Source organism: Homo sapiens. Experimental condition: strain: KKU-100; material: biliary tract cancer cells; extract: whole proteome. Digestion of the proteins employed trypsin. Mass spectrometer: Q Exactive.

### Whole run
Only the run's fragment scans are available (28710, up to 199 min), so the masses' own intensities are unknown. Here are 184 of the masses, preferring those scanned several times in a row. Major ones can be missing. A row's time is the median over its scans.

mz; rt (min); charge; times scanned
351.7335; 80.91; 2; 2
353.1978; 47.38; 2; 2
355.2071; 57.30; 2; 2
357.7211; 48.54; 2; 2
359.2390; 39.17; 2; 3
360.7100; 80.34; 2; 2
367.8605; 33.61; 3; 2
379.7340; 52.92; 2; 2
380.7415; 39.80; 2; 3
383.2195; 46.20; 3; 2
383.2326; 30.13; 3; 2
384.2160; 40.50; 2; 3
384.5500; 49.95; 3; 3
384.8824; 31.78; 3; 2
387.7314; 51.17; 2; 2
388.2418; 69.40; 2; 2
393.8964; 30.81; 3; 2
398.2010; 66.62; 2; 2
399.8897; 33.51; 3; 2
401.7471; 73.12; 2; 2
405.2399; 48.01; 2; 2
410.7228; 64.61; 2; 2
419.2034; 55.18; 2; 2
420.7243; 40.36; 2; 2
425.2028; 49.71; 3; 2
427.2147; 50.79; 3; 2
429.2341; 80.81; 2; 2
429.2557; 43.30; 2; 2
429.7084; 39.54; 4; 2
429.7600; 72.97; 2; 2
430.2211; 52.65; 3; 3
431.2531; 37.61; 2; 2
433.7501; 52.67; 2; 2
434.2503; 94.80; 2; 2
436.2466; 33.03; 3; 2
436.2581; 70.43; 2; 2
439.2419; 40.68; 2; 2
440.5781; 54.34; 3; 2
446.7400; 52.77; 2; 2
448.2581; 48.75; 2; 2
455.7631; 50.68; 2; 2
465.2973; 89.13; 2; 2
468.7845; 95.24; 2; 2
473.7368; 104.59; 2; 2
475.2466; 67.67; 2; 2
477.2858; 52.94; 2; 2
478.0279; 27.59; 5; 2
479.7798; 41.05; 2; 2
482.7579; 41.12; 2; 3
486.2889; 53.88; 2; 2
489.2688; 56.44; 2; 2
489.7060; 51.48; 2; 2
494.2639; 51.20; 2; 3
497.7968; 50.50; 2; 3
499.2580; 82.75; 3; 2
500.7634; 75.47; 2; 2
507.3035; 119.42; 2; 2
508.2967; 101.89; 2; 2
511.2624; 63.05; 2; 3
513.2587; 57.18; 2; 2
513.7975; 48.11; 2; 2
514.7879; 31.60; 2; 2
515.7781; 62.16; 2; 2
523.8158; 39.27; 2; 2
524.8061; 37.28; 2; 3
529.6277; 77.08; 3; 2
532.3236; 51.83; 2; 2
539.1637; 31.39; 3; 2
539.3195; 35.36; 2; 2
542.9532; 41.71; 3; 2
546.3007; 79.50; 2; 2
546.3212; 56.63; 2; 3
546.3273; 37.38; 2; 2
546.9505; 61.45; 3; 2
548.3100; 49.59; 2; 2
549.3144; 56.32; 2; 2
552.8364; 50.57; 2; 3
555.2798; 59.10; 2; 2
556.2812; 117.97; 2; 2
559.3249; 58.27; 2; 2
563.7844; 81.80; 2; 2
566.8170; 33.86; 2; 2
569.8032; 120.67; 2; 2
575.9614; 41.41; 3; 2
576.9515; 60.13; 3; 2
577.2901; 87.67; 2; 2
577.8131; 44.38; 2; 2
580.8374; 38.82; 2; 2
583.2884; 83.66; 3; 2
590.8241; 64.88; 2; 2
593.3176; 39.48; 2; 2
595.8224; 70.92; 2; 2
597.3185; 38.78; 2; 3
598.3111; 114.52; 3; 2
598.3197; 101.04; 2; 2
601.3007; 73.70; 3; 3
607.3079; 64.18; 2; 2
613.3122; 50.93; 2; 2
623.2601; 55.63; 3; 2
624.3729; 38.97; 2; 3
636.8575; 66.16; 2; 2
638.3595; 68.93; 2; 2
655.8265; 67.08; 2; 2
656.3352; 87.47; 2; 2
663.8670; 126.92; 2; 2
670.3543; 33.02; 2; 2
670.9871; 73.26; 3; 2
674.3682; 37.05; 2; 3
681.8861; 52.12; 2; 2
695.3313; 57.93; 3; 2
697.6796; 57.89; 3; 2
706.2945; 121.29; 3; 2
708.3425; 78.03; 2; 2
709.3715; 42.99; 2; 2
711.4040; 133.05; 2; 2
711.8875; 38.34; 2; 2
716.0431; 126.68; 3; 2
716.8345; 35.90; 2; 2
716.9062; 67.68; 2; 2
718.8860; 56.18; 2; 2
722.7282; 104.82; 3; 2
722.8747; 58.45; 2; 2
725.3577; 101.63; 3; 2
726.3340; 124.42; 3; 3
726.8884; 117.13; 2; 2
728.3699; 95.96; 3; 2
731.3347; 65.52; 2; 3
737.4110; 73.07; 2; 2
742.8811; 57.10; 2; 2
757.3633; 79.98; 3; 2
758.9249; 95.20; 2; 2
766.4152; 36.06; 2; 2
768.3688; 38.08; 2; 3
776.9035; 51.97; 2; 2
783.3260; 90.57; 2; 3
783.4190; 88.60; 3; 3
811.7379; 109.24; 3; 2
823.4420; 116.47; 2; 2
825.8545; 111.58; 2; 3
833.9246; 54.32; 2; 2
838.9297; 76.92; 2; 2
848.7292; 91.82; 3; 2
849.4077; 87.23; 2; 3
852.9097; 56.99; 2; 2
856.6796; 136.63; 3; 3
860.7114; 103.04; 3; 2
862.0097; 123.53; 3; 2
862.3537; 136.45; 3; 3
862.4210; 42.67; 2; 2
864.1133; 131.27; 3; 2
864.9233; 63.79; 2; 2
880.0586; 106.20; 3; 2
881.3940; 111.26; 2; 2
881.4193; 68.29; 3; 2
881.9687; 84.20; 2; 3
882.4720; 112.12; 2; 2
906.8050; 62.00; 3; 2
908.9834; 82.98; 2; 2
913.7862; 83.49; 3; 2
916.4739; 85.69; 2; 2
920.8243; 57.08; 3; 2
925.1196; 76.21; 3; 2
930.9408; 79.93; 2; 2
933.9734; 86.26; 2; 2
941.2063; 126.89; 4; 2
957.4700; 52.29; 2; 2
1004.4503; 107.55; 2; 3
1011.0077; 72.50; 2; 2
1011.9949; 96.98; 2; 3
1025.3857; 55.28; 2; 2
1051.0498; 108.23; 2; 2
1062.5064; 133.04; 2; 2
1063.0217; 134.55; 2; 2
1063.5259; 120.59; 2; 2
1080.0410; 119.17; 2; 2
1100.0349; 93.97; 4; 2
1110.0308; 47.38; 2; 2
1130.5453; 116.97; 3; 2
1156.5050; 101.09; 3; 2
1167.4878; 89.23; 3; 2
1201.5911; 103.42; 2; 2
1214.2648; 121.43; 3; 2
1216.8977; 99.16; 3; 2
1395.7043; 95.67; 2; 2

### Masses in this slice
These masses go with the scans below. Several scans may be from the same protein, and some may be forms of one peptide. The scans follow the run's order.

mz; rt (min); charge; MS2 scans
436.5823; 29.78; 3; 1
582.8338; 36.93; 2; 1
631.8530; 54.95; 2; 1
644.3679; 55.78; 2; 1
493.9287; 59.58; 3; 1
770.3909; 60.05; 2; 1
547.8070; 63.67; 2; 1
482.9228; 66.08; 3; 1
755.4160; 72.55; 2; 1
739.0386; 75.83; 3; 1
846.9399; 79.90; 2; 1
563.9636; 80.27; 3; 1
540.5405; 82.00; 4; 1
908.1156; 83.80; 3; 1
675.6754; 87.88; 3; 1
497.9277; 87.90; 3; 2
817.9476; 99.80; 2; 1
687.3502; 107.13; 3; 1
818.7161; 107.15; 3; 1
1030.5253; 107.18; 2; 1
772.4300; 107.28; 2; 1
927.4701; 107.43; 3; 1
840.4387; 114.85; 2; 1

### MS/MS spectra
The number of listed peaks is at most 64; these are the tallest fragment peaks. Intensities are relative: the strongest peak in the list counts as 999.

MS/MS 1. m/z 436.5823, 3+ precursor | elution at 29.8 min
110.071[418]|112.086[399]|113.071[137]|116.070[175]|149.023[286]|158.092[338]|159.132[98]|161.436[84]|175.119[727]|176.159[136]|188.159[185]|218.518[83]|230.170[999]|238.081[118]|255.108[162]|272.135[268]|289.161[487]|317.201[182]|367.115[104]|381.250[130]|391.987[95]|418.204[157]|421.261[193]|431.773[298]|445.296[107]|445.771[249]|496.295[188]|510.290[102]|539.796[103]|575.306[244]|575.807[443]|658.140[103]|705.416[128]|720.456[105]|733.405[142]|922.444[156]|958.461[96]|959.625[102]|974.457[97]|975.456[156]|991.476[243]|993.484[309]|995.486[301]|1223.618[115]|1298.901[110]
Explained peaks: {"112.09": "R-NH3 immonium", "158.09": "y1-NH3", "175.12": "y1", "230.17": "intact tag", "272.14": "y2-NH3", "289.16": "y2", "317.20": "b1", "381.25": "b3++", "418.20": "y3", "445.77": "b4++", "510.29": "b5++"}
Candidates, best first:
1. (tmt)-SSK(tmt)EENR (0.98)
Protein: LRP chaperone MESD (MESD, Q14696) (or a close relative)

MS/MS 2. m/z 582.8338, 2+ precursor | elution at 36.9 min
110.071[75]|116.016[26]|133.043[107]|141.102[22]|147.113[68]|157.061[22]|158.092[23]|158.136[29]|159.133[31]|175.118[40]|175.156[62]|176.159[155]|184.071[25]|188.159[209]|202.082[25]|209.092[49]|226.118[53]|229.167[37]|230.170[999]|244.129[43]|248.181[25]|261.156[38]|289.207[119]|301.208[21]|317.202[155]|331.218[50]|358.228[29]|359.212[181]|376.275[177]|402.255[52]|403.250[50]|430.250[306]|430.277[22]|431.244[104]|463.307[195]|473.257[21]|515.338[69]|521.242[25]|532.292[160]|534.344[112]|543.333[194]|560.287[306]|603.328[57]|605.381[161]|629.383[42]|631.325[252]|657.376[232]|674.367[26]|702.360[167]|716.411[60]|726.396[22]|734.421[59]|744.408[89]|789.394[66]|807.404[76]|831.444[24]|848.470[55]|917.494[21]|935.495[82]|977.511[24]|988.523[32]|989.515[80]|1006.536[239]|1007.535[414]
Explained peaks: {"230.17": "intact tag", "289.21": "a1", "317.20": "b1", "376.28": "y1", "403.25": "a2", "431.24": "b2", "463.31": "y2", "532.29": "a3", "534.34": "y3", "560.29": "b3", "603.33": "a4", "605.38": "y4", "631.33": "b4", "674.37": "a5", "702.36": "b5", "716.41": "y5-H2O", "734.42": "y5", "789.39": "b6", "831.44": "y6-NH3", "848.47": "y6"}
Candidates, best first:
1. (tmt)-SNEAASK(tmt) (0.99)
Protein: 2-hydroxyacyl-CoA lyase 1 (HACL1, Q9UJ83)

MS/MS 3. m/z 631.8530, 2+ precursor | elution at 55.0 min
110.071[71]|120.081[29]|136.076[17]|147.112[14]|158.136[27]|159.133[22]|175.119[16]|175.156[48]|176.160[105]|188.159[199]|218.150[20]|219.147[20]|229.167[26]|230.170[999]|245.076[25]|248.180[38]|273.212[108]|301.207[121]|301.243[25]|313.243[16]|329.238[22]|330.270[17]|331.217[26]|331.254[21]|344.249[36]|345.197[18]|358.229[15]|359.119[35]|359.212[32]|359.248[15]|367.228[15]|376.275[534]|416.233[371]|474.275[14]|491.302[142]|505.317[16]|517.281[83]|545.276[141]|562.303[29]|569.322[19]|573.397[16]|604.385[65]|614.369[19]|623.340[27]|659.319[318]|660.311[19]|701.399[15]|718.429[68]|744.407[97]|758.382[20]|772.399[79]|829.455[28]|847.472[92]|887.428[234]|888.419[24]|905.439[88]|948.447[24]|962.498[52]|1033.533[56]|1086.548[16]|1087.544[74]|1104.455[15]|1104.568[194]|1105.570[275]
Explained peaks: {"230.17": "intact tag", "245.08": "internal DE", "273.21": "a1", "301.21": "b1", "359.12": "internal DEN", "359.25": "y1-NH3", "376.28": "y1", "416.23": "b2", "474.28": "y2-NH3", "491.30": "y2", "517.28": "a3", "545.28": "b3", "604.39": "y3", "623.34": "precursor-NH3++", "659.32": "b4", "701.40": "y4-NH3", "718.43": "y4", "744.41": "a5", "772.40": "b5", "829.46": "y5-H2O", "847.47": "y5", "887.43": "b6", "962.50": "y6"}
Candidates, best first:
1. (tmt)-ADENIDK(tmt) (0.99)
Protein: Chimeric ERCC6-PGBD3 protein (ERCC6, P0DP91) (or a close relative)

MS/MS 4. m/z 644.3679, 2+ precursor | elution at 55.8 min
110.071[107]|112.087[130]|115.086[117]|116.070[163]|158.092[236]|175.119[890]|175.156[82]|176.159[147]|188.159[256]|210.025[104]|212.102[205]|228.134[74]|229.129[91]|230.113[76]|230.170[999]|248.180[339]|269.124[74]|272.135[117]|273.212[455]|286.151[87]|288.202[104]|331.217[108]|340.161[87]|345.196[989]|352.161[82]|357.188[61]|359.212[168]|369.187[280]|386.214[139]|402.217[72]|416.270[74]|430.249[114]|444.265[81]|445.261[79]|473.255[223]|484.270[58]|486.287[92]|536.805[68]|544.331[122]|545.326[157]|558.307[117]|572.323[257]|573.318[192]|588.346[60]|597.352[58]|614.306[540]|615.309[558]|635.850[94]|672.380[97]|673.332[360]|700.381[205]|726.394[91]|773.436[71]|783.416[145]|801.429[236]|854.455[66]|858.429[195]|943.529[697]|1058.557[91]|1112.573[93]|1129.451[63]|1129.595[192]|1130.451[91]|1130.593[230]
Explained peaks: {"112.09": "R-NH3 immonium", "158.09": "y1-NH3", "175.12": "y1", "228.13": "internal GAV", "230.17": "intact tag", "286.15": "y2-NH3", "345.20": "b1", "357.19": "y3-NH3", "402.22": "b2", "445.26": "a3", "473.26": "b3", "544.33": "a4", "572.32": "b4", "588.35": "y5", "635.85": "precursor-NH3++", "700.38": "b5", "773.44": "a6", "783.42": "b6-H2O", "801.43": "b6", "943.53": "y9"}
Candidates, best first:
1. (tmt)-N(deam)GAVQTIAQR (0.90)
Protein: Small ribosomal subunit protein uS5m (MRPS5, P82675)

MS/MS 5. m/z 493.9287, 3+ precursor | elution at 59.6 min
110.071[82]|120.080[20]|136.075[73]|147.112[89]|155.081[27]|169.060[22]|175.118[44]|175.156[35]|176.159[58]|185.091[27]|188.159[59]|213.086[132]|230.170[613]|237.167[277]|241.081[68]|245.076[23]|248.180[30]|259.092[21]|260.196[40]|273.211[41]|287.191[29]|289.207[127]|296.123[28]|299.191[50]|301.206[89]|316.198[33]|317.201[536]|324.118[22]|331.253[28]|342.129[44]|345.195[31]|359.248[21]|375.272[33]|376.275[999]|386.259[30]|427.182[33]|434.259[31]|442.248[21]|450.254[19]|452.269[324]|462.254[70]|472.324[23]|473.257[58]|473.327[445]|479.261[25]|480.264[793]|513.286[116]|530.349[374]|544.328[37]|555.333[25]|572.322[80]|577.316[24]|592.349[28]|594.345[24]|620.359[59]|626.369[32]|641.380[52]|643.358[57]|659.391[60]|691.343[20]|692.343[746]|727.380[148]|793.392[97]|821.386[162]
Explained peaks: {"136.08": "Y immonium", "155.08": "internal GP", "185.09": "internal PD-CO", "213.09": "internal PD", "230.17": "intact tag", "237.17": "y2++", "241.08": "internal EE-H2O", "245.08": "internal DE", "259.09": "internal EE", "289.21": "a1", "317.20": "b1", "324.12": "internal PDE-H2O", "342.13": "internal PDE", "359.25": "y1-NH3", "376.28": "y1", "452.27": "a2", "462.25": "b2-H2O", "473.33": "y2", "480.26": "b2", "530.35": "y3", "577.32": "b3", "641.38": "y4-H2O", "659.39": "y4", "692.34": "b4", "793.39": "a5", "821.39": "b5"}
Candidates, best first:
1. (tmt)-SYPDEEGPK(tmt) (0.99)
Protein: Procollagen galactosyltransferase 1 (COLGALT1, Q8NBJ5)

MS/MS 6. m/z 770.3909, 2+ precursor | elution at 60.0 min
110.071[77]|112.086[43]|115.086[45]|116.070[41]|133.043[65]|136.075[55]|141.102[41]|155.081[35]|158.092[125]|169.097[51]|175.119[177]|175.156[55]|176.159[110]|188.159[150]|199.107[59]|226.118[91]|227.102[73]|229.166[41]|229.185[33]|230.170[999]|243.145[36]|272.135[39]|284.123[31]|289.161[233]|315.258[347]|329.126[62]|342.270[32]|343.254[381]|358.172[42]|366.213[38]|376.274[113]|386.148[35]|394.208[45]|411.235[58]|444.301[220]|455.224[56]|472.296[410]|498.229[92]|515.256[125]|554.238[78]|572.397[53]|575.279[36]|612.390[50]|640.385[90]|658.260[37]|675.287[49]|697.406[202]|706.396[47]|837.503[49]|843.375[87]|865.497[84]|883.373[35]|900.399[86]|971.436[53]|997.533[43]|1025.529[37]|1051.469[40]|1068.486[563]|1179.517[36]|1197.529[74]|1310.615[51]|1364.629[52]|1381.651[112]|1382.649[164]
Explained peaks: {"112.09": "R-NH3 immonium", "133.04": "C(cam) immonium", "141.10": "internal PA-CO", "155.08": "internal GP", "158.09": "y1-NH3", "169.10": "internal PA", "175.12": "y1", "199.11": "internal EP-CO", "226.12": "internal PAG", "227.10": "internal EP", "230.17": "intact tag", "272.14": "y3-NH3", "284.12": "internal PEG", "289.16": "y3", "315.26": "a1", "329.13": "internal PAC(cam)", "343.25": "b1", "386.15": "internal GPAC(cam)", "394.21": "internal PAGPA", "444.30": "a2", "472.30": "b2", "498.23": "y5-NH3", "515.26": "y5", "554.24": "internal PAGPAC(cam)", "612.39": "a4", "640.39": "b4", "658.26": "y6-NH3", "675.29": "y6", "697.41": "b5", "837.50": "a7", "843.38": "y8", "865.50": "b7", "883.37": "y9-NH3", "900.40": "y9", "971.44": "y10", "997.53": "a8", "1025.53": "b8", "1051.47": "y11-NH3", "1068.49": "y11", "1179.52": "y12-H2O", "1197.53": "y12"}
Candidates, best first:
1. (tmt)-LEPAGPAC(cam)PEGGR (0.99)
Protein: Conserved oligomeric Golgi complex subunit 8 (COG8, Q96MW5)

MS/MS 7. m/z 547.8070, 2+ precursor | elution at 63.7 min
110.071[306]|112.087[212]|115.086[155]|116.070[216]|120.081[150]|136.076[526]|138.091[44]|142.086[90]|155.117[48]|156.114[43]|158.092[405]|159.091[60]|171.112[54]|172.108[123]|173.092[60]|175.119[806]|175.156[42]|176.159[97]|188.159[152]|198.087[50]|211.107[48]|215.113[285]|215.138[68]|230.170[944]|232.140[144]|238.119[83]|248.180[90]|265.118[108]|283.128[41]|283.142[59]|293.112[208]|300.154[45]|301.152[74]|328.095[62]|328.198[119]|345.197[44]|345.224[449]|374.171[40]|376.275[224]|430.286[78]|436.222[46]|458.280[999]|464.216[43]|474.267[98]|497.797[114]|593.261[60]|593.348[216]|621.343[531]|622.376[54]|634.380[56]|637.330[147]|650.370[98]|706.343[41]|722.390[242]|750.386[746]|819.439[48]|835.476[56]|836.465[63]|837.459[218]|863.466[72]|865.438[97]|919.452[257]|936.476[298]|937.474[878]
Explained peaks: {"112.09": "R-NH3 immonium", "136.08": "Y immonium", "158.09": "y1-NH3", "171.11": "internal LG", "175.12": "y1", "215.11": "y2-NH3", "230.17": "intact tag", "232.14": "y2", "265.12": "internal YE-CO", "293.11": "internal YE", "300.15": "internal ELG", "328.20": "y3-NH3", "345.22": "y3", "430.29": "a2", "458.28": "b2", "474.27": "y4", "593.35": "a3", "621.34": "b3", "637.33": "y5", "722.39": "a4", "750.39": "b4", "835.48": "a5", "863.47": "b5"}
Candidates, best first:
1. (tmt)-LDYELGR (0.95)
Protein: Fanconi anemia group I protein (FANCI, Q9NVI1)

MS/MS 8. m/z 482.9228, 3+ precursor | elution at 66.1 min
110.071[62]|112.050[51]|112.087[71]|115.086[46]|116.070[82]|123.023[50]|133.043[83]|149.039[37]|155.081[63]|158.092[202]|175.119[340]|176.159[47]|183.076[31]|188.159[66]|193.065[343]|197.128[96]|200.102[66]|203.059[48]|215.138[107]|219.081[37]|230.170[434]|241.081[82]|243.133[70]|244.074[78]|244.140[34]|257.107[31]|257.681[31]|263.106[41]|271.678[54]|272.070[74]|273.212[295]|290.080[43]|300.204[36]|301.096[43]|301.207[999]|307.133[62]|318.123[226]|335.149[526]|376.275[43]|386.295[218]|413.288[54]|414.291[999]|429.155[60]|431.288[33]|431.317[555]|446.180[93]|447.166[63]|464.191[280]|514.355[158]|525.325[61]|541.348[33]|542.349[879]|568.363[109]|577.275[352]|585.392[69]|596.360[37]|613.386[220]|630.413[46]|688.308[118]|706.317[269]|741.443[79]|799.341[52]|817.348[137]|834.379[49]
Explained peaks: {"112.09": "R-NH3 immonium", "133.04": "C(cam) immonium", "158.09": "y1-NH3", "175.12": "y1", "200.10": "internal QA", "215.14": "internal EI-CO", "230.17": "intact tag", "243.13": "internal EI", "272.07": "internal EC(cam)-H2O", "273.21": "a1", "290.08": "internal EC(cam)", "301.21": "b1", "318.12": "y2-NH3", "335.15": "y2", "386.30": "a2", "414.29": "b2", "446.18": "y3-H2O", "447.17": "y3-NH3", "464.19": "y3", "514.36": "a3", "525.33": "b3-NH3", "542.35": "b3", "577.28": "y4", "585.39": "a4", "596.36": "b4-NH3", "613.39": "b4", "688.31": "y5-H2O", "706.32": "y5", "741.44": "b5", "817.35": "y6-NH3", "834.38": "y6"}
Candidates, best first:
1. (tmt)-ALQAQEIEC(cam)R (0.99)
Protein: Procollagen galactosyltransferase 1 (COLGALT1, Q8NBJ5)

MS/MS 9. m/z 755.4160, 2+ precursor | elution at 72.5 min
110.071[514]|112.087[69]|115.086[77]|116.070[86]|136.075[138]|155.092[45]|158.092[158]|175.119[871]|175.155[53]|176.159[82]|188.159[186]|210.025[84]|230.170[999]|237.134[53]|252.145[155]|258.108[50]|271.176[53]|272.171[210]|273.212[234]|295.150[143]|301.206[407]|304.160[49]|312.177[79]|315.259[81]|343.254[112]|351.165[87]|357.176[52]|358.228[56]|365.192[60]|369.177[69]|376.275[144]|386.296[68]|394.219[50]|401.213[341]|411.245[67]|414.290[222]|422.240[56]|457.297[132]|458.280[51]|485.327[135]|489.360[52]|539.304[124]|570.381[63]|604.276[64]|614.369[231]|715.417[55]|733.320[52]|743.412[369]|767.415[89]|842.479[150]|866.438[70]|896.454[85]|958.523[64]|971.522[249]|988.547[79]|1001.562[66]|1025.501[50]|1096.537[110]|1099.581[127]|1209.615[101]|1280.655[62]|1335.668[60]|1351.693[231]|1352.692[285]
Explained peaks: {"110.07": "H immonium", "112.09": "R-NH3 immonium", "158.09": "y1-NH3", "175.12": "y1", "230.17": "intact tag", "237.13": "internal VH", "258.11": "internal EQ", "273.21": "a1", "295.15": "y2-NH3", "301.21": "b1", "312.18": "y2", "357.18": "internal VEQ", "365.19": "internal QVH", "386.30": "a2", "394.22": "y3-NH3", "411.25": "y3", "414.29": "b2", "485.33": "b3", "539.30": "y4", "614.37": "b4", "715.42": "a5", "743.41": "b5", "767.42": "y6", "842.48": "b6", "896.45": "y7", "971.52": "b7", "1025.50": "y8", "1096.54": "y9", "1099.58": "b8", "1209.62": "y10"}
Candidates, best first:
1. (tmt)-ALAEEVEQVHR (0.99)
Protein: Apolipoprotein L2 (APOL2, Q9BQE5)

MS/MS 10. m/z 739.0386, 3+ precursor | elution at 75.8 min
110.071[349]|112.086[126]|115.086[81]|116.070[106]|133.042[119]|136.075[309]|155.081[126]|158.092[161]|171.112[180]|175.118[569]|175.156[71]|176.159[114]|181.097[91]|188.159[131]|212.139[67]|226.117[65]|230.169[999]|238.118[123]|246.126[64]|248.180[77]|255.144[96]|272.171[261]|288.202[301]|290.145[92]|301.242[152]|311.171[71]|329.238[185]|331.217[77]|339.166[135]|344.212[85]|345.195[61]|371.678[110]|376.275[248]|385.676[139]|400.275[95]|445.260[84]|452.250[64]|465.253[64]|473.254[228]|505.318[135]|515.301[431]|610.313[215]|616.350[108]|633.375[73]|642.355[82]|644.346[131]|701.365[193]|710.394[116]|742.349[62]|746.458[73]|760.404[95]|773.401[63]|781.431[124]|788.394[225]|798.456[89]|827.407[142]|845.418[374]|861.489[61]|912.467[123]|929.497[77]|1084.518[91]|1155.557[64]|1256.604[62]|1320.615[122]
Explained peaks: {"112.09": "R-NH3 immonium", "158.09": "y1-NH3", "175.12": "y1", "230.17": "intact tag", "255.14": "y2-NH3", "272.17": "y2", "301.24": "a1", "329.24": "b1", "400.28": "b2", "465.25": "y8++", "515.30": "b3", "616.35": "a4", "644.35": "b4", "701.37": "b5", "710.39": "y6-NH3", "760.40": "a6", "781.43": "y7-NH3", "788.39": "b6", "798.46": "y7", "827.41": "b7-H2O", "845.42": "b7", "912.47": "y8-NH3", "929.50": "y8", "1084.52": "y10-NH3", "1155.56": "y11-NH3", "1256.60": "y12-NH3"}
Candidates, best first:
1. (tmt)-VADEGSGPTAGDMAGLERPR (0.99)
Protein: Uncharacterized protein KIAA1671 (KIAA1671, Q9BY89)

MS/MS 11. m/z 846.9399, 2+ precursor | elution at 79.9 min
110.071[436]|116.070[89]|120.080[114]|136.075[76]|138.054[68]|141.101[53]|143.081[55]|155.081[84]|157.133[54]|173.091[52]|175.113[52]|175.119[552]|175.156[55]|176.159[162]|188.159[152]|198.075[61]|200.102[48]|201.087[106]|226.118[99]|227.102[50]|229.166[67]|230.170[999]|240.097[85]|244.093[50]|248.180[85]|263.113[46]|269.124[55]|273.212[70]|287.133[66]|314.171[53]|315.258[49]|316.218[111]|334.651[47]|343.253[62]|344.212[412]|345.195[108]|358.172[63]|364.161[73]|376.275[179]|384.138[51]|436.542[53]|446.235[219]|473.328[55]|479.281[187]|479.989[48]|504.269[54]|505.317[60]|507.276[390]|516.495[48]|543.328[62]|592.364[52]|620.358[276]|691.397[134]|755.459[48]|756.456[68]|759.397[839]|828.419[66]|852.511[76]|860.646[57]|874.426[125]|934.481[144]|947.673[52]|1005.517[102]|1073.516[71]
Explained peaks: {"136.08": "Y immonium", "143.08": "internal AA", "173.09": "internal EA-CO", "175.12": "y1", "200.10": "internal AQ", "201.09": "internal EA", "230.17": "intact tag", "244.09": "internal QN(deam)", "287.13": "y2-NH3", "314.17": "internal AIE", "316.22": "a1", "344.21": "b1", "358.17": "y3-NH3", "446.24": "y4", "479.28": "a2", "507.28": "b2", "592.36": "a3", "620.36": "b3", "691.40": "b4", "759.40": "y7", "874.43": "y8", "934.48": "b6", "1005.52": "b7", "1073.52": "y10"}
Candidates, best first:
1. (tmt)-NYIAQN(deam)AIEAAER (0.99)
Protein: Protein adenylyltransferase SelO, mitochondrial (SELENOO, Q9BVL4)

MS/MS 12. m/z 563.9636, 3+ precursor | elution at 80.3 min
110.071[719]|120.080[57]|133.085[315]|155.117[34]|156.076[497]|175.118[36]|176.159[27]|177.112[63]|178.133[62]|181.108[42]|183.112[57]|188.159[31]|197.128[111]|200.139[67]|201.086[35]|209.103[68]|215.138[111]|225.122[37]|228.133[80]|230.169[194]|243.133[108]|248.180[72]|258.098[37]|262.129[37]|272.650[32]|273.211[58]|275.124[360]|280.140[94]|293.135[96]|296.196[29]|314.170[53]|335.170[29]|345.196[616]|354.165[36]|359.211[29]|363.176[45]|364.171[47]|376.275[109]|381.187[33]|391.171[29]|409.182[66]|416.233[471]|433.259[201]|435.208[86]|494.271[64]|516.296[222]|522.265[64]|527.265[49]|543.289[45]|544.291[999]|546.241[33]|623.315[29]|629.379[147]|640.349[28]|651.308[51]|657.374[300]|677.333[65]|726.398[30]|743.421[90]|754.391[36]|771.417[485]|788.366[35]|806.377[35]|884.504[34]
Explained peaks: {"110.07": "H immonium", "156.08": "y1", "181.11": "internal AH-CO", "200.14": "internal LN-CO", "201.09": "internal EA", "209.10": "internal AH", "215.14": "internal IE-CO", "225.12": "internal IE-H2O", "228.13": "internal LN", "230.17": "intact tag", "243.13": "internal IE", "275.12": "y2-H2O", "280.14": "internal AAH", "293.14": "y2", "314.17": "internal LEA", "345.20": "b1", "364.17": "y3", "409.18": "internal EAAH", "416.23": "b2", "435.21": "y4", "516.30": "a3", "527.27": "b3-NH3", "544.29": "b3", "546.24": "y5-H2O", "629.38": "a4", "640.35": "b4-NH3", "657.37": "b4", "677.33": "y6", "743.42": "a5", "754.39": "b5-NH3", "771.42": "b5", "788.37": "y7-H2O", "806.38": "y7", "884.50": "b6"}
Candidates, best first:
1. (tmt)-N(deam)AQLNIELEAAHH (0.99)
Protein: Nicotinamide phosphoribosyltransferase (NAMPT, P43490)

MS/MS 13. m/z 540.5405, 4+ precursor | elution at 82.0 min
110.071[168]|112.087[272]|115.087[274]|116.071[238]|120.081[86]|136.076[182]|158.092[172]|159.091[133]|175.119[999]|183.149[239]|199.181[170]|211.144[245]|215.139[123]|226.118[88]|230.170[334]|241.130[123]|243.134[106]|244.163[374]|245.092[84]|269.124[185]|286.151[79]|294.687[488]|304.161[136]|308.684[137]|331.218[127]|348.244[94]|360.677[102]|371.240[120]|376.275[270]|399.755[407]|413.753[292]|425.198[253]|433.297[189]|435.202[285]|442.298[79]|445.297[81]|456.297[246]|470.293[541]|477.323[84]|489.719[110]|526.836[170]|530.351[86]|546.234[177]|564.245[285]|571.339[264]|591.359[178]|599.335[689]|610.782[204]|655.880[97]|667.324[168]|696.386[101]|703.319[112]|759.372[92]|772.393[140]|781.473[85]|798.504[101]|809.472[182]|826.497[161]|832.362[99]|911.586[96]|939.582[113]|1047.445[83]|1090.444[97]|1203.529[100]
Explained peaks: {"112.09": "R-NH3 immonium", "158.09": "y1-NH3", "175.12": "y1", "183.15": "internal PL-CO", "211.14": "internal PL", "215.14": "internal LE-CO", "230.17": "intact tag", "243.13": "internal LE", "244.16": "b2++", "286.15": "y2-H2O", "304.16": "y2", "308.68": "b3++", "331.22": "b1", "360.68": "y5++", "413.75": "b5++", "425.20": "y6++", "435.20": "y3", "470.29": "b6++", "489.72": "y7++", "526.84": "b7++", "546.23": "y4-H2O", "564.25": "y4", "591.36": "b8++", "599.34": "b3-NH3", "610.78": "y9++", "655.88": "b9++", "667.32": "y10++", "696.39": "b4-NH3", "703.32": "y5-NH3", "772.39": "y12++", "798.50": "a5", "809.47": "b5-NH3", "826.50": "b5", "832.36": "y6-NH3", "911.59": "a6", "939.58": "b6", "1090.44": "y8-NH3", "1203.53": "y9-NH3"}
Candidates, best first:
1. (tmt)-TREPLILEEEREMER (0.99)
Protein: WD repeat-containing protein 3 (WDR3, Q9UNX4)

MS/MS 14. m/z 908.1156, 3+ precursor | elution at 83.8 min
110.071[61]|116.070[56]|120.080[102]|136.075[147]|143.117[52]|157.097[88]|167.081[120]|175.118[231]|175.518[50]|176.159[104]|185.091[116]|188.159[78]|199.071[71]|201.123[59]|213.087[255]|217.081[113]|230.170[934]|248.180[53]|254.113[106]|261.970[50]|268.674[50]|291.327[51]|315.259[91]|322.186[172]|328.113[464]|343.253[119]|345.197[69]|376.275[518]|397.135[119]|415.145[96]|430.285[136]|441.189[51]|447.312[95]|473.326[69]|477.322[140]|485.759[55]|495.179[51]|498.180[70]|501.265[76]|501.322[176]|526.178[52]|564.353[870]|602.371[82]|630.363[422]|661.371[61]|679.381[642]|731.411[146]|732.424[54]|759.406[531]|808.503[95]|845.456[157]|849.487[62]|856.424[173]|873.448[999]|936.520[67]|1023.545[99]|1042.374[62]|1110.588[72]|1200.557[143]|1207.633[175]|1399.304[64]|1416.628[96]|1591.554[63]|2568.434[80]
Explained peaks: {"157.10": "internal PS-CO", "167.08": "internal PS-H2O", "185.09": "internal PS", "199.07": "internal SE-H2O", "213.09": "internal PD", "217.08": "internal SE", "230.17": "intact tag", "315.26": "a1", "328.11": "internal PDD", "343.25": "b1", "376.28": "y1", "415.15": "internal PDDS", "430.29": "b2", "473.33": "a3", "477.32": "y2", "501.32": "b3", "564.35": "y3", "602.37": "a4", "630.36": "b4", "661.37": "y4-H2O", "679.38": "y4", "731.41": "a5", "759.41": "b5", "845.46": "a6", "849.49": "y6", "856.42": "b6-NH3", "873.45": "b6", "936.52": "y7", "1023.55": "y8", "1110.59": "y9", "1200.56": "b9", "1207.63": "y10", "1416.63": "b11"}
Candidates, best first:
1. (tmt)-LSAEENPDDSEVPSSSGIN(deam)STK(tmt) (0.99)
Protein: General transcription factor 3C polypeptide 3 (GTF3C3, Q9Y5Q9)

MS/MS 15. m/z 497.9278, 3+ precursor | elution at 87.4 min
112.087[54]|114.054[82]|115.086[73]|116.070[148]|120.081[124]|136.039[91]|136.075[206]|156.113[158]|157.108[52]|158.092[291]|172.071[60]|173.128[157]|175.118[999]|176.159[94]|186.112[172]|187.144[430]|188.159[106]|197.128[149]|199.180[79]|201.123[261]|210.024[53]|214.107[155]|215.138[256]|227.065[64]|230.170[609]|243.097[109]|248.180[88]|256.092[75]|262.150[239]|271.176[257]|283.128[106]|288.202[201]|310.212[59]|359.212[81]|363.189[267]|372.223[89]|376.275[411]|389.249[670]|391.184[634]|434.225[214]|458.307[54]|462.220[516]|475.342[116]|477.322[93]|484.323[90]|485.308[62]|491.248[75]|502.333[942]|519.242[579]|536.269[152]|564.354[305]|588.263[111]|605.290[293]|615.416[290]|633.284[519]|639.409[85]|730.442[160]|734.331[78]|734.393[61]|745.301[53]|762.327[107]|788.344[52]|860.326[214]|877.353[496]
Explained peaks: -
Candidates, best first: no confident match

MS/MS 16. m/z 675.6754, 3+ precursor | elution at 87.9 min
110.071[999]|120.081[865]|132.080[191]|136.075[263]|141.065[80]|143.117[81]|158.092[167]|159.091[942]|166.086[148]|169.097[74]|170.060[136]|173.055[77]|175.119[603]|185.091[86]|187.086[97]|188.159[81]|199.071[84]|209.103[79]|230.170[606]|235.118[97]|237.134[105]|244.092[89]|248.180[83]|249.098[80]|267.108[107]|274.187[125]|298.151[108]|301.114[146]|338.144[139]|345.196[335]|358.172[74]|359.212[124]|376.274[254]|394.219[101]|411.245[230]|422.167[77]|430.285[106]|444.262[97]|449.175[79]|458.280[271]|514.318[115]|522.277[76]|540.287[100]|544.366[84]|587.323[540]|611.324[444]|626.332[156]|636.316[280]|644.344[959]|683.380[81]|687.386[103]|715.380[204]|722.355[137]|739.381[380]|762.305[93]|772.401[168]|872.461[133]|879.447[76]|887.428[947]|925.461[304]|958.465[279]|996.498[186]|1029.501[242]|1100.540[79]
Explained peaks: {"110.07": "H immonium", "158.09": "y1-NH3", "159.09": "W immonium", "173.06": "internal GD", "175.12": "y1", "230.17": "intact tag", "237.13": "internal HV", "244.09": "internal AGD", "249.10": "internal EH-H2O", "267.11": "internal EH", "274.19": "y2", "301.11": "internal GAGD", "338.14": "internal AEH", "345.20": "b1", "394.22": "y3-NH3", "411.25": "y3", "430.29": "a2", "458.28": "b2", "522.28": "y4-H2O", "540.29": "y4", "587.32": "b3", "611.32": "y5", "626.33": "b4-H2O", "644.34": "b4", "687.39": "a5", "715.38": "b5", "722.36": "y6-NH3", "739.38": "y6", "772.40": "b6", "887.43": "b7", "925.46": "y7", "958.47": "b8", "996.50": "y8", "1029.50": "b9", "1100.54": "b10"}
Candidates, best first:
1. (tmt)-DLEGAGDAAAWQAEHVR (0.90)
Protein: Protein adenylyltransferase SelO, mitochondrial (SELENOO, Q9BVL4)

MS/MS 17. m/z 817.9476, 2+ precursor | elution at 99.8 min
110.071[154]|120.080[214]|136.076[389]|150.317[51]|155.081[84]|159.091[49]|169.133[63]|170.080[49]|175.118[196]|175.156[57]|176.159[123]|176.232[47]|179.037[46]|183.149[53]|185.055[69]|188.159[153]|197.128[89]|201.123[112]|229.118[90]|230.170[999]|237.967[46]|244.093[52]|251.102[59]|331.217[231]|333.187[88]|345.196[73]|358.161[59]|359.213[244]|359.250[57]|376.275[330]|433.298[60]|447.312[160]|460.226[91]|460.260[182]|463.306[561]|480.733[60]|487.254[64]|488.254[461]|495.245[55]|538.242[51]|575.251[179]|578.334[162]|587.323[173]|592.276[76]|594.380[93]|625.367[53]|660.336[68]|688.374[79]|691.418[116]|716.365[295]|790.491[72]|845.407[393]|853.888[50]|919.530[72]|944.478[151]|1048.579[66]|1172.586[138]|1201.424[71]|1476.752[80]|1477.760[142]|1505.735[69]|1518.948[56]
Explained peaks: {"201.12": "internal EV-CO", "229.12": "internal EV", "230.17": "intact tag", "331.22": "a1", "358.16": "internal EVE", "359.21": "b1", "359.25": "y1-NH3", "376.28": "y1", "463.31": "y2", "488.25": "b2", "578.33": "y3", "587.32": "b3", "688.37": "a4", "691.42": "y4", "716.37": "b4", "790.49": "y5", "845.41": "b5", "919.53": "y6", "944.48": "b6", "1048.58": "y7", "1172.59": "b8"}
Candidates, best first:
1. (tmt)-EEVEEVLDSK(tmt) (0.99)
Protein: Retinoic acid-induced protein 1 (RAI1, Q7Z5J4)

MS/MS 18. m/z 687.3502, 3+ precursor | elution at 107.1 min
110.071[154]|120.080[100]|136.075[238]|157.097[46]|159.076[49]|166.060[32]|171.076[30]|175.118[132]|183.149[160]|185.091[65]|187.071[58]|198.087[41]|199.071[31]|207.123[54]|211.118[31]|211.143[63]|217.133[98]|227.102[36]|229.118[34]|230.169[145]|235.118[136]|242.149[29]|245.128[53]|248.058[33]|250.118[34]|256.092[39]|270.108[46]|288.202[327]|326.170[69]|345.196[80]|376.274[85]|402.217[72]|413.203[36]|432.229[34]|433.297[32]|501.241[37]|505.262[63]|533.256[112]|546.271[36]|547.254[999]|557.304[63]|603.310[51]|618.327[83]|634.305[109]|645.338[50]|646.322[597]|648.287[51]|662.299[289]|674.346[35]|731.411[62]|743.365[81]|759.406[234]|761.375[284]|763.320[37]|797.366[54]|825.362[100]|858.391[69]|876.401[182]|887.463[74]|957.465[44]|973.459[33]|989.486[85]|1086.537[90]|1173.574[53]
Explained peaks: {"157.10": "internal SP-CO", "159.08": "internal SA", "183.15": "internal PL-CO", "185.09": "internal SP", "211.14": "internal PL", "229.12": "internal LD", "230.17": "intact tag", "242.15": "internal LQ", "326.17": "internal PLD", "345.20": "b1", "413.20": "internal SPLD", "432.23": "b2", "505.26": "y14+++", "547.25": "b3", "603.31": "y5", "618.33": "a4", "646.32": "b4", "674.35": "y6", "731.41": "a5", "743.37": "y7-H2O", "759.41": "b5", "761.38": "y7", "858.39": "y8-H2O", "876.40": "y8", "887.46": "b6", "957.47": "b7-NH3", "989.49": "y9", "1086.54": "y10", "1173.57": "y11"}
Candidates, best first:
1. (tmt)-N(deam)SDVLQSPLDSAARDEL (0.99)
Protein: Procollagen galactosyltransferase 1 (COLGALT1, Q8NBJ5)

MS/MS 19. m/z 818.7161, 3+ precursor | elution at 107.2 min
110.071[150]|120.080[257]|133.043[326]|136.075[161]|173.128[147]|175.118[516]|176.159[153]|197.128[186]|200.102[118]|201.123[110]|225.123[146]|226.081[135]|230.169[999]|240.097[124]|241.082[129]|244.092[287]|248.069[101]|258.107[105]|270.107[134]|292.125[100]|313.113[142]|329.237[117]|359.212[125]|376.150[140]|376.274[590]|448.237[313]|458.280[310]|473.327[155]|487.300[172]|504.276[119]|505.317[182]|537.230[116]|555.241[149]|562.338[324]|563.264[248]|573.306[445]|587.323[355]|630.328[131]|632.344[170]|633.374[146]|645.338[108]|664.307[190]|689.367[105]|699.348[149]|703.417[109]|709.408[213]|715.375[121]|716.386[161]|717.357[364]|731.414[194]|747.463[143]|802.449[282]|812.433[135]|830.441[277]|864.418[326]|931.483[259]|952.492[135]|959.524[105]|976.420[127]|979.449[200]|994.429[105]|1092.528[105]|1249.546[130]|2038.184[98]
Explained peaks: {"133.04": "C(cam) immonium", "175.12": "y1", "230.17": "intact tag", "329.24": "b1", "458.28": "b2", "504.28": "y4", "573.31": "b3", "630.33": "b4", "664.31": "y5", "689.37": "a5", "699.35": "b5-H2O", "717.36": "b5", "802.45": "a6", "812.43": "b6-H2O", "830.44": "b6", "864.42": "y7", "979.45": "y8", "1092.53": "y9"}
Candidates, best first:
1. (tmt)-VEN(deam)GSLC(cam)DQEIDSIC(cam)SIER (0.99)
Protein: Phosphatidylinositol 3,4,5-trisphosphate 3-phosphatase and dual-specificity protein phosphatase PTEN (PTEN, P60484)

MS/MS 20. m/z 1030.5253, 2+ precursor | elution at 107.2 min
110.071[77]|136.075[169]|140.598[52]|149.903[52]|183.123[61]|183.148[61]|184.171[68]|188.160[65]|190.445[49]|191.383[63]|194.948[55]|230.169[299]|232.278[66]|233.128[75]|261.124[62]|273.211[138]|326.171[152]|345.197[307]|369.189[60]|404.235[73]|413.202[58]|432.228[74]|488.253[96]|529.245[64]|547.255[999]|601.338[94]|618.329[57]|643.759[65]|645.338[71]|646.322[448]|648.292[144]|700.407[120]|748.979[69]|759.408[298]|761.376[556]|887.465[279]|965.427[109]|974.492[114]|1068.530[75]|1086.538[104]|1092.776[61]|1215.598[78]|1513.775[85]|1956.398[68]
The same neutral mass as scan 18, at another charge and at about the same time. Recurring here: scan 18's b1, b2, b3, b4, b5, b6, y7 and y10.
Explained peaks: {"230.17": "intact tag", "326.17": "internal PLD", "345.20": "b1", "404.24": "a2", "413.20": "internal SPLD", "432.23": "b2", "529.25": "b3-H2O", "547.26": "b3", "618.33": "a4", "646.32": "b4", "759.41": "b5", "761.38": "y7", "887.47": "b6", "974.49": "b7", "1068.53": "y10-H2O", "1086.54": "y10", "1513.78": "y14"}
Candidates, best first:
1. (tmt)-N(deam)SDVLQSPLDSAARDEL (0.99)
Protein: Procollagen galactosyltransferase 1 (COLGALT1, Q8NBJ5)

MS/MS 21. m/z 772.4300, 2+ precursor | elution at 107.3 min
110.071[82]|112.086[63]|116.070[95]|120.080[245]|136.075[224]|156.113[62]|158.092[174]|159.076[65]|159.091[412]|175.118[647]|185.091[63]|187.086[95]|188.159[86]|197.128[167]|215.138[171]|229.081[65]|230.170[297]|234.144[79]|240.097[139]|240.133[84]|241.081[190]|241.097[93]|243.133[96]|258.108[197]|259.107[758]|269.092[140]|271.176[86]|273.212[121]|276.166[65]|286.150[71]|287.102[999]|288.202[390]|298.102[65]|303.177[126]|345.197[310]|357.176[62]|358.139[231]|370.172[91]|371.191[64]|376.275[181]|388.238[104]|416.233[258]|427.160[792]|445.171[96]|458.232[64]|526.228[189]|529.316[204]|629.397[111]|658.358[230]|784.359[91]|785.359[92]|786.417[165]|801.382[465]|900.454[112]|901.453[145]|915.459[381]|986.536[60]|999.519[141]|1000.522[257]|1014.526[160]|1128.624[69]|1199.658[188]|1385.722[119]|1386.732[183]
Explained peaks: {"112.09": "R-NH3 immonium", "158.09": "y1-NH3", "175.12": "y1", "230.17": "intact tag", "271.18": "y2-NH3", "288.20": "y2", "345.20": "b1", "357.18": "internal QEV", "371.19": "internal LEQ", "388.24": "a2", "416.23": "b2", "529.32": "b3", "629.40": "y5", "658.36": "b4", "786.42": "b5", "915.46": "b6", "986.54": "a7", "1014.53": "b7", "1128.62": "y9", "1199.66": "y10"}
Candidates, best first:
1. (tmt)-DALEQEVIELR (0.99)
Protein: Progesterone-induced-blocking factor 1 (PIBF1, Q8WXW3)

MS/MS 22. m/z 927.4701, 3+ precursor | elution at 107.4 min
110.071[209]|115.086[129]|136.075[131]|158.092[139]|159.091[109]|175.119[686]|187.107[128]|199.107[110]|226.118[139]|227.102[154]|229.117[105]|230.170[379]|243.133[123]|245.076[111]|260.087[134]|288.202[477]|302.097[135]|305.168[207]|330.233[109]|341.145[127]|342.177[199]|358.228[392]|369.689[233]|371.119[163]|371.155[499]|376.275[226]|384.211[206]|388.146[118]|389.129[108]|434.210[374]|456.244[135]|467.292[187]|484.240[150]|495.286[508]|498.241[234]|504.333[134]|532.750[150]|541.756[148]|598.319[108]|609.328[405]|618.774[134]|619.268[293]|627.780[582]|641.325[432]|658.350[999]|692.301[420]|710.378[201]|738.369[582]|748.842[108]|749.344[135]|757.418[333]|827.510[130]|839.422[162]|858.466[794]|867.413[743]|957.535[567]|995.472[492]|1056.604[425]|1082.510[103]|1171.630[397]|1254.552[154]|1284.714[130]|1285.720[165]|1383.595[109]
Explained peaks: {"110.07": "H immonium", "158.09": "y1-NH3", "175.12": "y1", "229.12": "internal LD", "230.17": "intact tag", "243.13": "internal EL", "245.08": "internal DE", "260.09": "internal SGD", "288.20": "y2", "302.10": "internal GDE", "305.17": "b3++", "330.23": "a1", "358.23": "b1", "369.69": "b4++", "371.16": "internal PSGE", "388.15": "internal QSGD", "389.13": "internal SGDE", "434.21": "b5++", "467.29": "a2", "484.24": "internal PSGEL", "495.29": "b2", "498.24": "b6++", "532.75": "b7-H2O++", "541.76": "b7++", "609.33": "b3", "618.77": "b9-H2O++", "619.27": "b9-NH3++", "627.78": "b9++", "641.33": "y6-NH3", "658.35": "y6", "692.30": "b10++", "710.38": "a4", "738.37": "b4", "748.84": "b11++", "749.34": "b11++ M+1", "757.42": "y7", "839.42": "a5", "858.47": "y8", "867.41": "b5", "957.54": "y9", "995.47": "b6", "1056.60": "y10", "1082.51": "b7", "1171.63": "y11", "1254.55": "b9", "1284.71": "y12", "1285.72": "y12 M+1", "1383.60": "b10"}
Candidates, best first:
1. (tmt)-QHNEEQSGDELLDVVTVPSGELR (0.99)
Protein: Fanconi anemia group I protein (FANCI, Q9NVI1)

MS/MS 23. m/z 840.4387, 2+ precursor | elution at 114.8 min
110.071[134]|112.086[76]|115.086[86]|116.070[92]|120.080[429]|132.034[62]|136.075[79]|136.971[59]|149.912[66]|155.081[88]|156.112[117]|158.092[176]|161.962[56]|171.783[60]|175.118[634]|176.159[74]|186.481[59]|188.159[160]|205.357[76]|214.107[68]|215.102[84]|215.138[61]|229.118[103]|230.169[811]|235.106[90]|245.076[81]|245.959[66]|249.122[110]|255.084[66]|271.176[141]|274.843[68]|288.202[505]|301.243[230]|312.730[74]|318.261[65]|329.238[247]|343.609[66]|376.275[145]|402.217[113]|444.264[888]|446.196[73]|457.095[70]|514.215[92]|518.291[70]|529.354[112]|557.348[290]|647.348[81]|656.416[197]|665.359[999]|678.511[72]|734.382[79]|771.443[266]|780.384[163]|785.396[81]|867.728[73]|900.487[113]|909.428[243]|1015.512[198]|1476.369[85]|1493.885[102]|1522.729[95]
Explained peaks: {"112.09": "R-NH3 immonium", "120.08": "F immonium", "158.09": "y1-NH3", "175.12": "y1", "215.10": "internal VD", "229.12": "internal DL", "230.17": "intact tag", "245.08": "internal DE", "249.12": "internal FT", "271.18": "y2-NH3", "288.20": "y2", "301.24": "a1", "329.24": "b1", "444.26": "b2", "518.29": "y4", "529.35": "a3", "557.35": "b3", "647.35": "y5-H2O", "656.42": "b4", "665.36": "y5", "771.44": "b5", "780.38": "y6", "900.49": "b6", "909.43": "y7", "1015.51": "b7"}
Candidates, best first:
1. (tmt)-VDLVDEN(deam)FTELR (0.99)
Protein: Ubiquitin-conjugating enzyme E2 K (UBE2K, P61086)

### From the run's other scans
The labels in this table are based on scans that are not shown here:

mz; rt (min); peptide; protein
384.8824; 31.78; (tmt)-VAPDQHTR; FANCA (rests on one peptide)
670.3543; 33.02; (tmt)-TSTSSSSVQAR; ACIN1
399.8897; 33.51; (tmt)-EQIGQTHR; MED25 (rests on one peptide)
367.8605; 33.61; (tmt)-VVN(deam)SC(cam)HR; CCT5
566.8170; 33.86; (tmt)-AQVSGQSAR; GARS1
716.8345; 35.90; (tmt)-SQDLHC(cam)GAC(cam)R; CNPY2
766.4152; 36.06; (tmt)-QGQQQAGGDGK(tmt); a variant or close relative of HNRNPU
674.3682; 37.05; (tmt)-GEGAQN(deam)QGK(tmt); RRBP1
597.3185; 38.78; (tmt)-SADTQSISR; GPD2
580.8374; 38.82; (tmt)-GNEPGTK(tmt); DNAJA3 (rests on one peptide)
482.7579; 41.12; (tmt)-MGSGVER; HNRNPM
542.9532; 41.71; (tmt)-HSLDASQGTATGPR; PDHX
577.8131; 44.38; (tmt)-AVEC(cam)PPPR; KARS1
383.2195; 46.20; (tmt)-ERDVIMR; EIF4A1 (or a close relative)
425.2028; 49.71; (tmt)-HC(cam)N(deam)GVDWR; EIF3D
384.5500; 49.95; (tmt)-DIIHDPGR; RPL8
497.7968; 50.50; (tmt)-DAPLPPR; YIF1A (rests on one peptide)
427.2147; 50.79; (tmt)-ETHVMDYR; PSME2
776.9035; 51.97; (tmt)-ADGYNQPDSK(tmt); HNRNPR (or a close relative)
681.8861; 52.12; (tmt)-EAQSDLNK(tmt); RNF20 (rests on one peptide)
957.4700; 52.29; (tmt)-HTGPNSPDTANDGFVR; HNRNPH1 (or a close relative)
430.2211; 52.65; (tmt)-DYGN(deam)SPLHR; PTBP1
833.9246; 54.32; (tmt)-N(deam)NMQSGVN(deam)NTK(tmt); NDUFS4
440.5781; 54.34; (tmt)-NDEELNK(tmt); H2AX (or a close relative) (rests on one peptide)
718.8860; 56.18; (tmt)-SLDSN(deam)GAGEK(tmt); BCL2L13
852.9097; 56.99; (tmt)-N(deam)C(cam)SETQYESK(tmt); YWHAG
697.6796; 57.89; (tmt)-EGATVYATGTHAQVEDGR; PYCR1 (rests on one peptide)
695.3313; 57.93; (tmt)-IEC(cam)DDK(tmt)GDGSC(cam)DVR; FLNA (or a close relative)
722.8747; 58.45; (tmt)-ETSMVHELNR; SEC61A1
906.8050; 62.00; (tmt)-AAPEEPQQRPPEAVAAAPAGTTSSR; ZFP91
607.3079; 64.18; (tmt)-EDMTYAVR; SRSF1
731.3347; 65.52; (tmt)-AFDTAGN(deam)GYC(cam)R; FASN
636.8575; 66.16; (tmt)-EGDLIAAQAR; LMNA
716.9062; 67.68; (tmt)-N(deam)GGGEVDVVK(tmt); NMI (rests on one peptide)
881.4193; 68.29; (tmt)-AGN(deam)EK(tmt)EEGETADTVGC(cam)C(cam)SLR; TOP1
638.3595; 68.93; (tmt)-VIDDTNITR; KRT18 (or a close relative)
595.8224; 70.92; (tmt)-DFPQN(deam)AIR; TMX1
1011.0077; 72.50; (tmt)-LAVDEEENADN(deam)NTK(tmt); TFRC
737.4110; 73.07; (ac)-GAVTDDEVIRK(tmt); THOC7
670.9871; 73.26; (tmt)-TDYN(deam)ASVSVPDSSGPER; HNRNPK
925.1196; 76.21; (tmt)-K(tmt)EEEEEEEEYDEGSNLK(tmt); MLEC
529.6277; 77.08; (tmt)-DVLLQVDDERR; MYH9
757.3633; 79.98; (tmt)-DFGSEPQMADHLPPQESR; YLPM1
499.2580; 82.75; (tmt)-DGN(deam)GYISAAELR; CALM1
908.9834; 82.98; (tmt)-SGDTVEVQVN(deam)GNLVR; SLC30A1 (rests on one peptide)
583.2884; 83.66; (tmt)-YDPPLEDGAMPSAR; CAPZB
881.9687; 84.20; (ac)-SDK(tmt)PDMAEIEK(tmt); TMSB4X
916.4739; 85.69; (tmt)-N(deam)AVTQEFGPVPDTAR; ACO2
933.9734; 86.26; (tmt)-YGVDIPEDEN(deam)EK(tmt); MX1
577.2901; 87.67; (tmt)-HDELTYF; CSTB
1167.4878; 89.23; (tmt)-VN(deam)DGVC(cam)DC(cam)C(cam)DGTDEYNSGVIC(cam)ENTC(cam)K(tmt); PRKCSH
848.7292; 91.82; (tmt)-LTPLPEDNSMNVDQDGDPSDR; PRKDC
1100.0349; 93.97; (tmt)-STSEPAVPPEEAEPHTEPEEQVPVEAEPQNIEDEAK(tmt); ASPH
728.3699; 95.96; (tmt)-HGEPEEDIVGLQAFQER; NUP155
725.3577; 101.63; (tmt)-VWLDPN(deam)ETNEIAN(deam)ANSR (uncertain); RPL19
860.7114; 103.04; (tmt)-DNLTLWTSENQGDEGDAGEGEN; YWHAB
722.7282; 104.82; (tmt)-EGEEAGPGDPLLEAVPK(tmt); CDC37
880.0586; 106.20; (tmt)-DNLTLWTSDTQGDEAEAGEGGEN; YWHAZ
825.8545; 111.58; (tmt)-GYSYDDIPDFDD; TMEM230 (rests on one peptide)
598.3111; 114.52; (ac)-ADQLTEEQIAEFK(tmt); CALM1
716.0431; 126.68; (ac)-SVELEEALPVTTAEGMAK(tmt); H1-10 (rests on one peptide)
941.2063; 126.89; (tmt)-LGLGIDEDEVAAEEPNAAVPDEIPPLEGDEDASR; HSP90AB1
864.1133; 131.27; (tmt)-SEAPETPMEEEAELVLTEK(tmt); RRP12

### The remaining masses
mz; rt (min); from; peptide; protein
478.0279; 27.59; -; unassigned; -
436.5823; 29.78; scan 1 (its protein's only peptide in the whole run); (tmt)-SSK(tmt)EENR; MESD (or a close relative) (rests on one peptide)
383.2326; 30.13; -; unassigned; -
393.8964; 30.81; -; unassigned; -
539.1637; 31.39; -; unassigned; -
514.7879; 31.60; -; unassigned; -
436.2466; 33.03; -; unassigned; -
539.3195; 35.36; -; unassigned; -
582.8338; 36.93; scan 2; (tmt)-SNEAASK(tmt); HACL1
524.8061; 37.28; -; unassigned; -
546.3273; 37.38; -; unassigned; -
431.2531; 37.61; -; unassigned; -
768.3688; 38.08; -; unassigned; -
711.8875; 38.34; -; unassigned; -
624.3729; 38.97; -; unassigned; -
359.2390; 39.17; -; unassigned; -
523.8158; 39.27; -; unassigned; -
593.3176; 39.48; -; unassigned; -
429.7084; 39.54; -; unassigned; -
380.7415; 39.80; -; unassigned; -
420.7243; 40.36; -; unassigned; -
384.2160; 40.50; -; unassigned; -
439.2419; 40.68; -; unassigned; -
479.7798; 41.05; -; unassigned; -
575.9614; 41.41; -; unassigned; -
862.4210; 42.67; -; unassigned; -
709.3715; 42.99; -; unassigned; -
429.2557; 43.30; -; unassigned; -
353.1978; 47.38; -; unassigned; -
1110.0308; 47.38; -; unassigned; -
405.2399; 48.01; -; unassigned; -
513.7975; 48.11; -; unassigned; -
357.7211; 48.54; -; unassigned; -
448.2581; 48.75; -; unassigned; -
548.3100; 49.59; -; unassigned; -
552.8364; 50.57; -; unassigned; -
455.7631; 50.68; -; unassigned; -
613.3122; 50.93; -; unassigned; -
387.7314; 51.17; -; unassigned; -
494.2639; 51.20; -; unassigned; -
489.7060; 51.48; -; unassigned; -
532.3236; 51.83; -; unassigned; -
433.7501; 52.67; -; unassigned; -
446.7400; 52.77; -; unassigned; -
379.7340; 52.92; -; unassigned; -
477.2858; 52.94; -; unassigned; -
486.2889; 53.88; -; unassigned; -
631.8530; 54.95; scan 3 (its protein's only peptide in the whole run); (tmt)-ADENIDK(tmt); ERCC6 (or a close relative) (rests on one peptide)
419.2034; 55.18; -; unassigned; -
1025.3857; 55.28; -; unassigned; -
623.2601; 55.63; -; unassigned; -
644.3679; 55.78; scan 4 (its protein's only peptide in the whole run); (tmt)-N(deam)GAVQTIAQR; MRPS5 (rests on one peptide)
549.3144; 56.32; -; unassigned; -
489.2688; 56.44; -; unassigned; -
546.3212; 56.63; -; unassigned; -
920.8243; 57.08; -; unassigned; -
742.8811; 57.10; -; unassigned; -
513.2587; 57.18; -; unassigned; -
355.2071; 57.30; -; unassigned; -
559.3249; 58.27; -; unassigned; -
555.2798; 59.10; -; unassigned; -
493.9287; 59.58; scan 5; (tmt)-SYPDEEGPK(tmt); COLGALT1
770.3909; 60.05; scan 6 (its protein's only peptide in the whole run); (tmt)-LEPAGPAC(cam)PEGGR; COG8 (rests on one peptide)
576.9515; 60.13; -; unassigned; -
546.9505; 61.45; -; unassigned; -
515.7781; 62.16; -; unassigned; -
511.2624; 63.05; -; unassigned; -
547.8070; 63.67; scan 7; (tmt)-LDYELGR; FANCI
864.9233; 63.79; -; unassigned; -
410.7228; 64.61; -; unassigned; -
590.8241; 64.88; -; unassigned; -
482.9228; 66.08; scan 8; (tmt)-ALQAQEIEC(cam)R; COLGALT1
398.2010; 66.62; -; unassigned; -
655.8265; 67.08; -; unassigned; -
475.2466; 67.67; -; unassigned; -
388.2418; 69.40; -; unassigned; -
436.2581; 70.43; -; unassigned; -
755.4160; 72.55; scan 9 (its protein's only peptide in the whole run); (tmt)-ALAEEVEQVHR; APOL2 (rests on one peptide)
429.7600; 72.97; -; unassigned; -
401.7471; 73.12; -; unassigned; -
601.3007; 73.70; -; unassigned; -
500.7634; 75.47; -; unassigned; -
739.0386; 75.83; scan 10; (tmt)-VADEGSGPTAGDMAGLERPR; KIAA1671
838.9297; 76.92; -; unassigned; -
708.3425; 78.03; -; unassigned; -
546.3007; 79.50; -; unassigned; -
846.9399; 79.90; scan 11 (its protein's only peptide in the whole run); (tmt)-NYIAQN(deam)AIEAAER; SELENOO (rests on one peptide)
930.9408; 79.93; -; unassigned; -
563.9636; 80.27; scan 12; (tmt)-N(deam)AQLNIELEAAHH; NAMPT
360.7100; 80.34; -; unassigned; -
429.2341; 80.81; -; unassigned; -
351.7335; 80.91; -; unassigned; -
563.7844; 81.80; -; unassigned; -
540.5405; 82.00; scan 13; (tmt)-TREPLILEEEREMER; WDR3
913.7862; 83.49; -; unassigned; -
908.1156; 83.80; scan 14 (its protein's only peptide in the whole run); (tmt)-LSAEENPDDSEVPSSSGIN(deam)STK(tmt); GTF3C3 (rests on one peptide)
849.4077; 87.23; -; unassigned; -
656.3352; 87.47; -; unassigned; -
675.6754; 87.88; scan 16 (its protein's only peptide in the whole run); (tmt)-DLEGAGDAAAWQAEHVR; SELENOO (rests on one peptide)
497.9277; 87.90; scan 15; unassigned; -
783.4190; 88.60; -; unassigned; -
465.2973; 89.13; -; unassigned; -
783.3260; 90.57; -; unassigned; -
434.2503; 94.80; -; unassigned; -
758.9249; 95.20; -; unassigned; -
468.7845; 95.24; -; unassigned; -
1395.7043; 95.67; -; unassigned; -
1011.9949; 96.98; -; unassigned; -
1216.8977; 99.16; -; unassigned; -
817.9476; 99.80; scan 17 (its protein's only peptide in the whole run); (tmt)-EEVEEVLDSK(tmt); RAI1 (rests on one peptide)
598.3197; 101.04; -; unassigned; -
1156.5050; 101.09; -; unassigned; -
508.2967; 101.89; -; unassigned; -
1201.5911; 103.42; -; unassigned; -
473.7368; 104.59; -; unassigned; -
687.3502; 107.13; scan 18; (tmt)-N(deam)SDVLQSPLDSAARDEL; COLGALT1
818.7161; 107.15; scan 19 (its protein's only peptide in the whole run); (tmt)-VEN(deam)GSLC(cam)DQEIDSIC(cam)SIER; PTEN (rests on one peptide)
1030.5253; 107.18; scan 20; (tmt)-N(deam)SDVLQSPLDSAARDEL; COLGALT1
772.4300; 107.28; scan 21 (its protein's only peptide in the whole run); (tmt)-DALEQEVIELR; PIBF1 (rests on one peptide)
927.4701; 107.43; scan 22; (tmt)-QHNEEQSGDELLDVVTVPSGELR; FANCI
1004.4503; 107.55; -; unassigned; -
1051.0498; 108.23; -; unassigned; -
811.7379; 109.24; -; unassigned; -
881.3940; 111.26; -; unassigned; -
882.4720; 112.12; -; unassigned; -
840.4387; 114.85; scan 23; (tmt)-VDLVDEN(deam)FTELR; UBE2K
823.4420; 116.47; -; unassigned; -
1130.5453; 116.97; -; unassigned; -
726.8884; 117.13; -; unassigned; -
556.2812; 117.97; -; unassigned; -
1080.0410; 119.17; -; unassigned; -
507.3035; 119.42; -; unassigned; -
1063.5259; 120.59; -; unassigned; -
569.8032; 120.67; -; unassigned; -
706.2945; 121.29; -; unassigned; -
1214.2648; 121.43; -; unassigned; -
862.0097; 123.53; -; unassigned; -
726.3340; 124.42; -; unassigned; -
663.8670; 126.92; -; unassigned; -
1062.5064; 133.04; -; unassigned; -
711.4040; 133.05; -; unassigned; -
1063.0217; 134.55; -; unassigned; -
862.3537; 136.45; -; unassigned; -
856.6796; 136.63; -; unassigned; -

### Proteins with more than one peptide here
- Scans 5, 8, 18 and 20: 3 peptides of Procollagen galactosyltransferase 1 (COLGALT1, Q8NBJ5). These scans cover residues 125-133, 361-370 and 606-622 of its 622 residues.
- Scans 7 and 22: 2 peptides of Fanconi anemia group I protein (FANCI, Q9NVI1). These scans cover residues 243-265 and 281-287 of its 1328 residues.
- Scans 11 and 16: 2 peptides of Protein adenylyltransferase SelO, mitochondrial (SELENOO, Q9BVL4). These scans cover residues 569-585 and 598-610 of its 669 residues.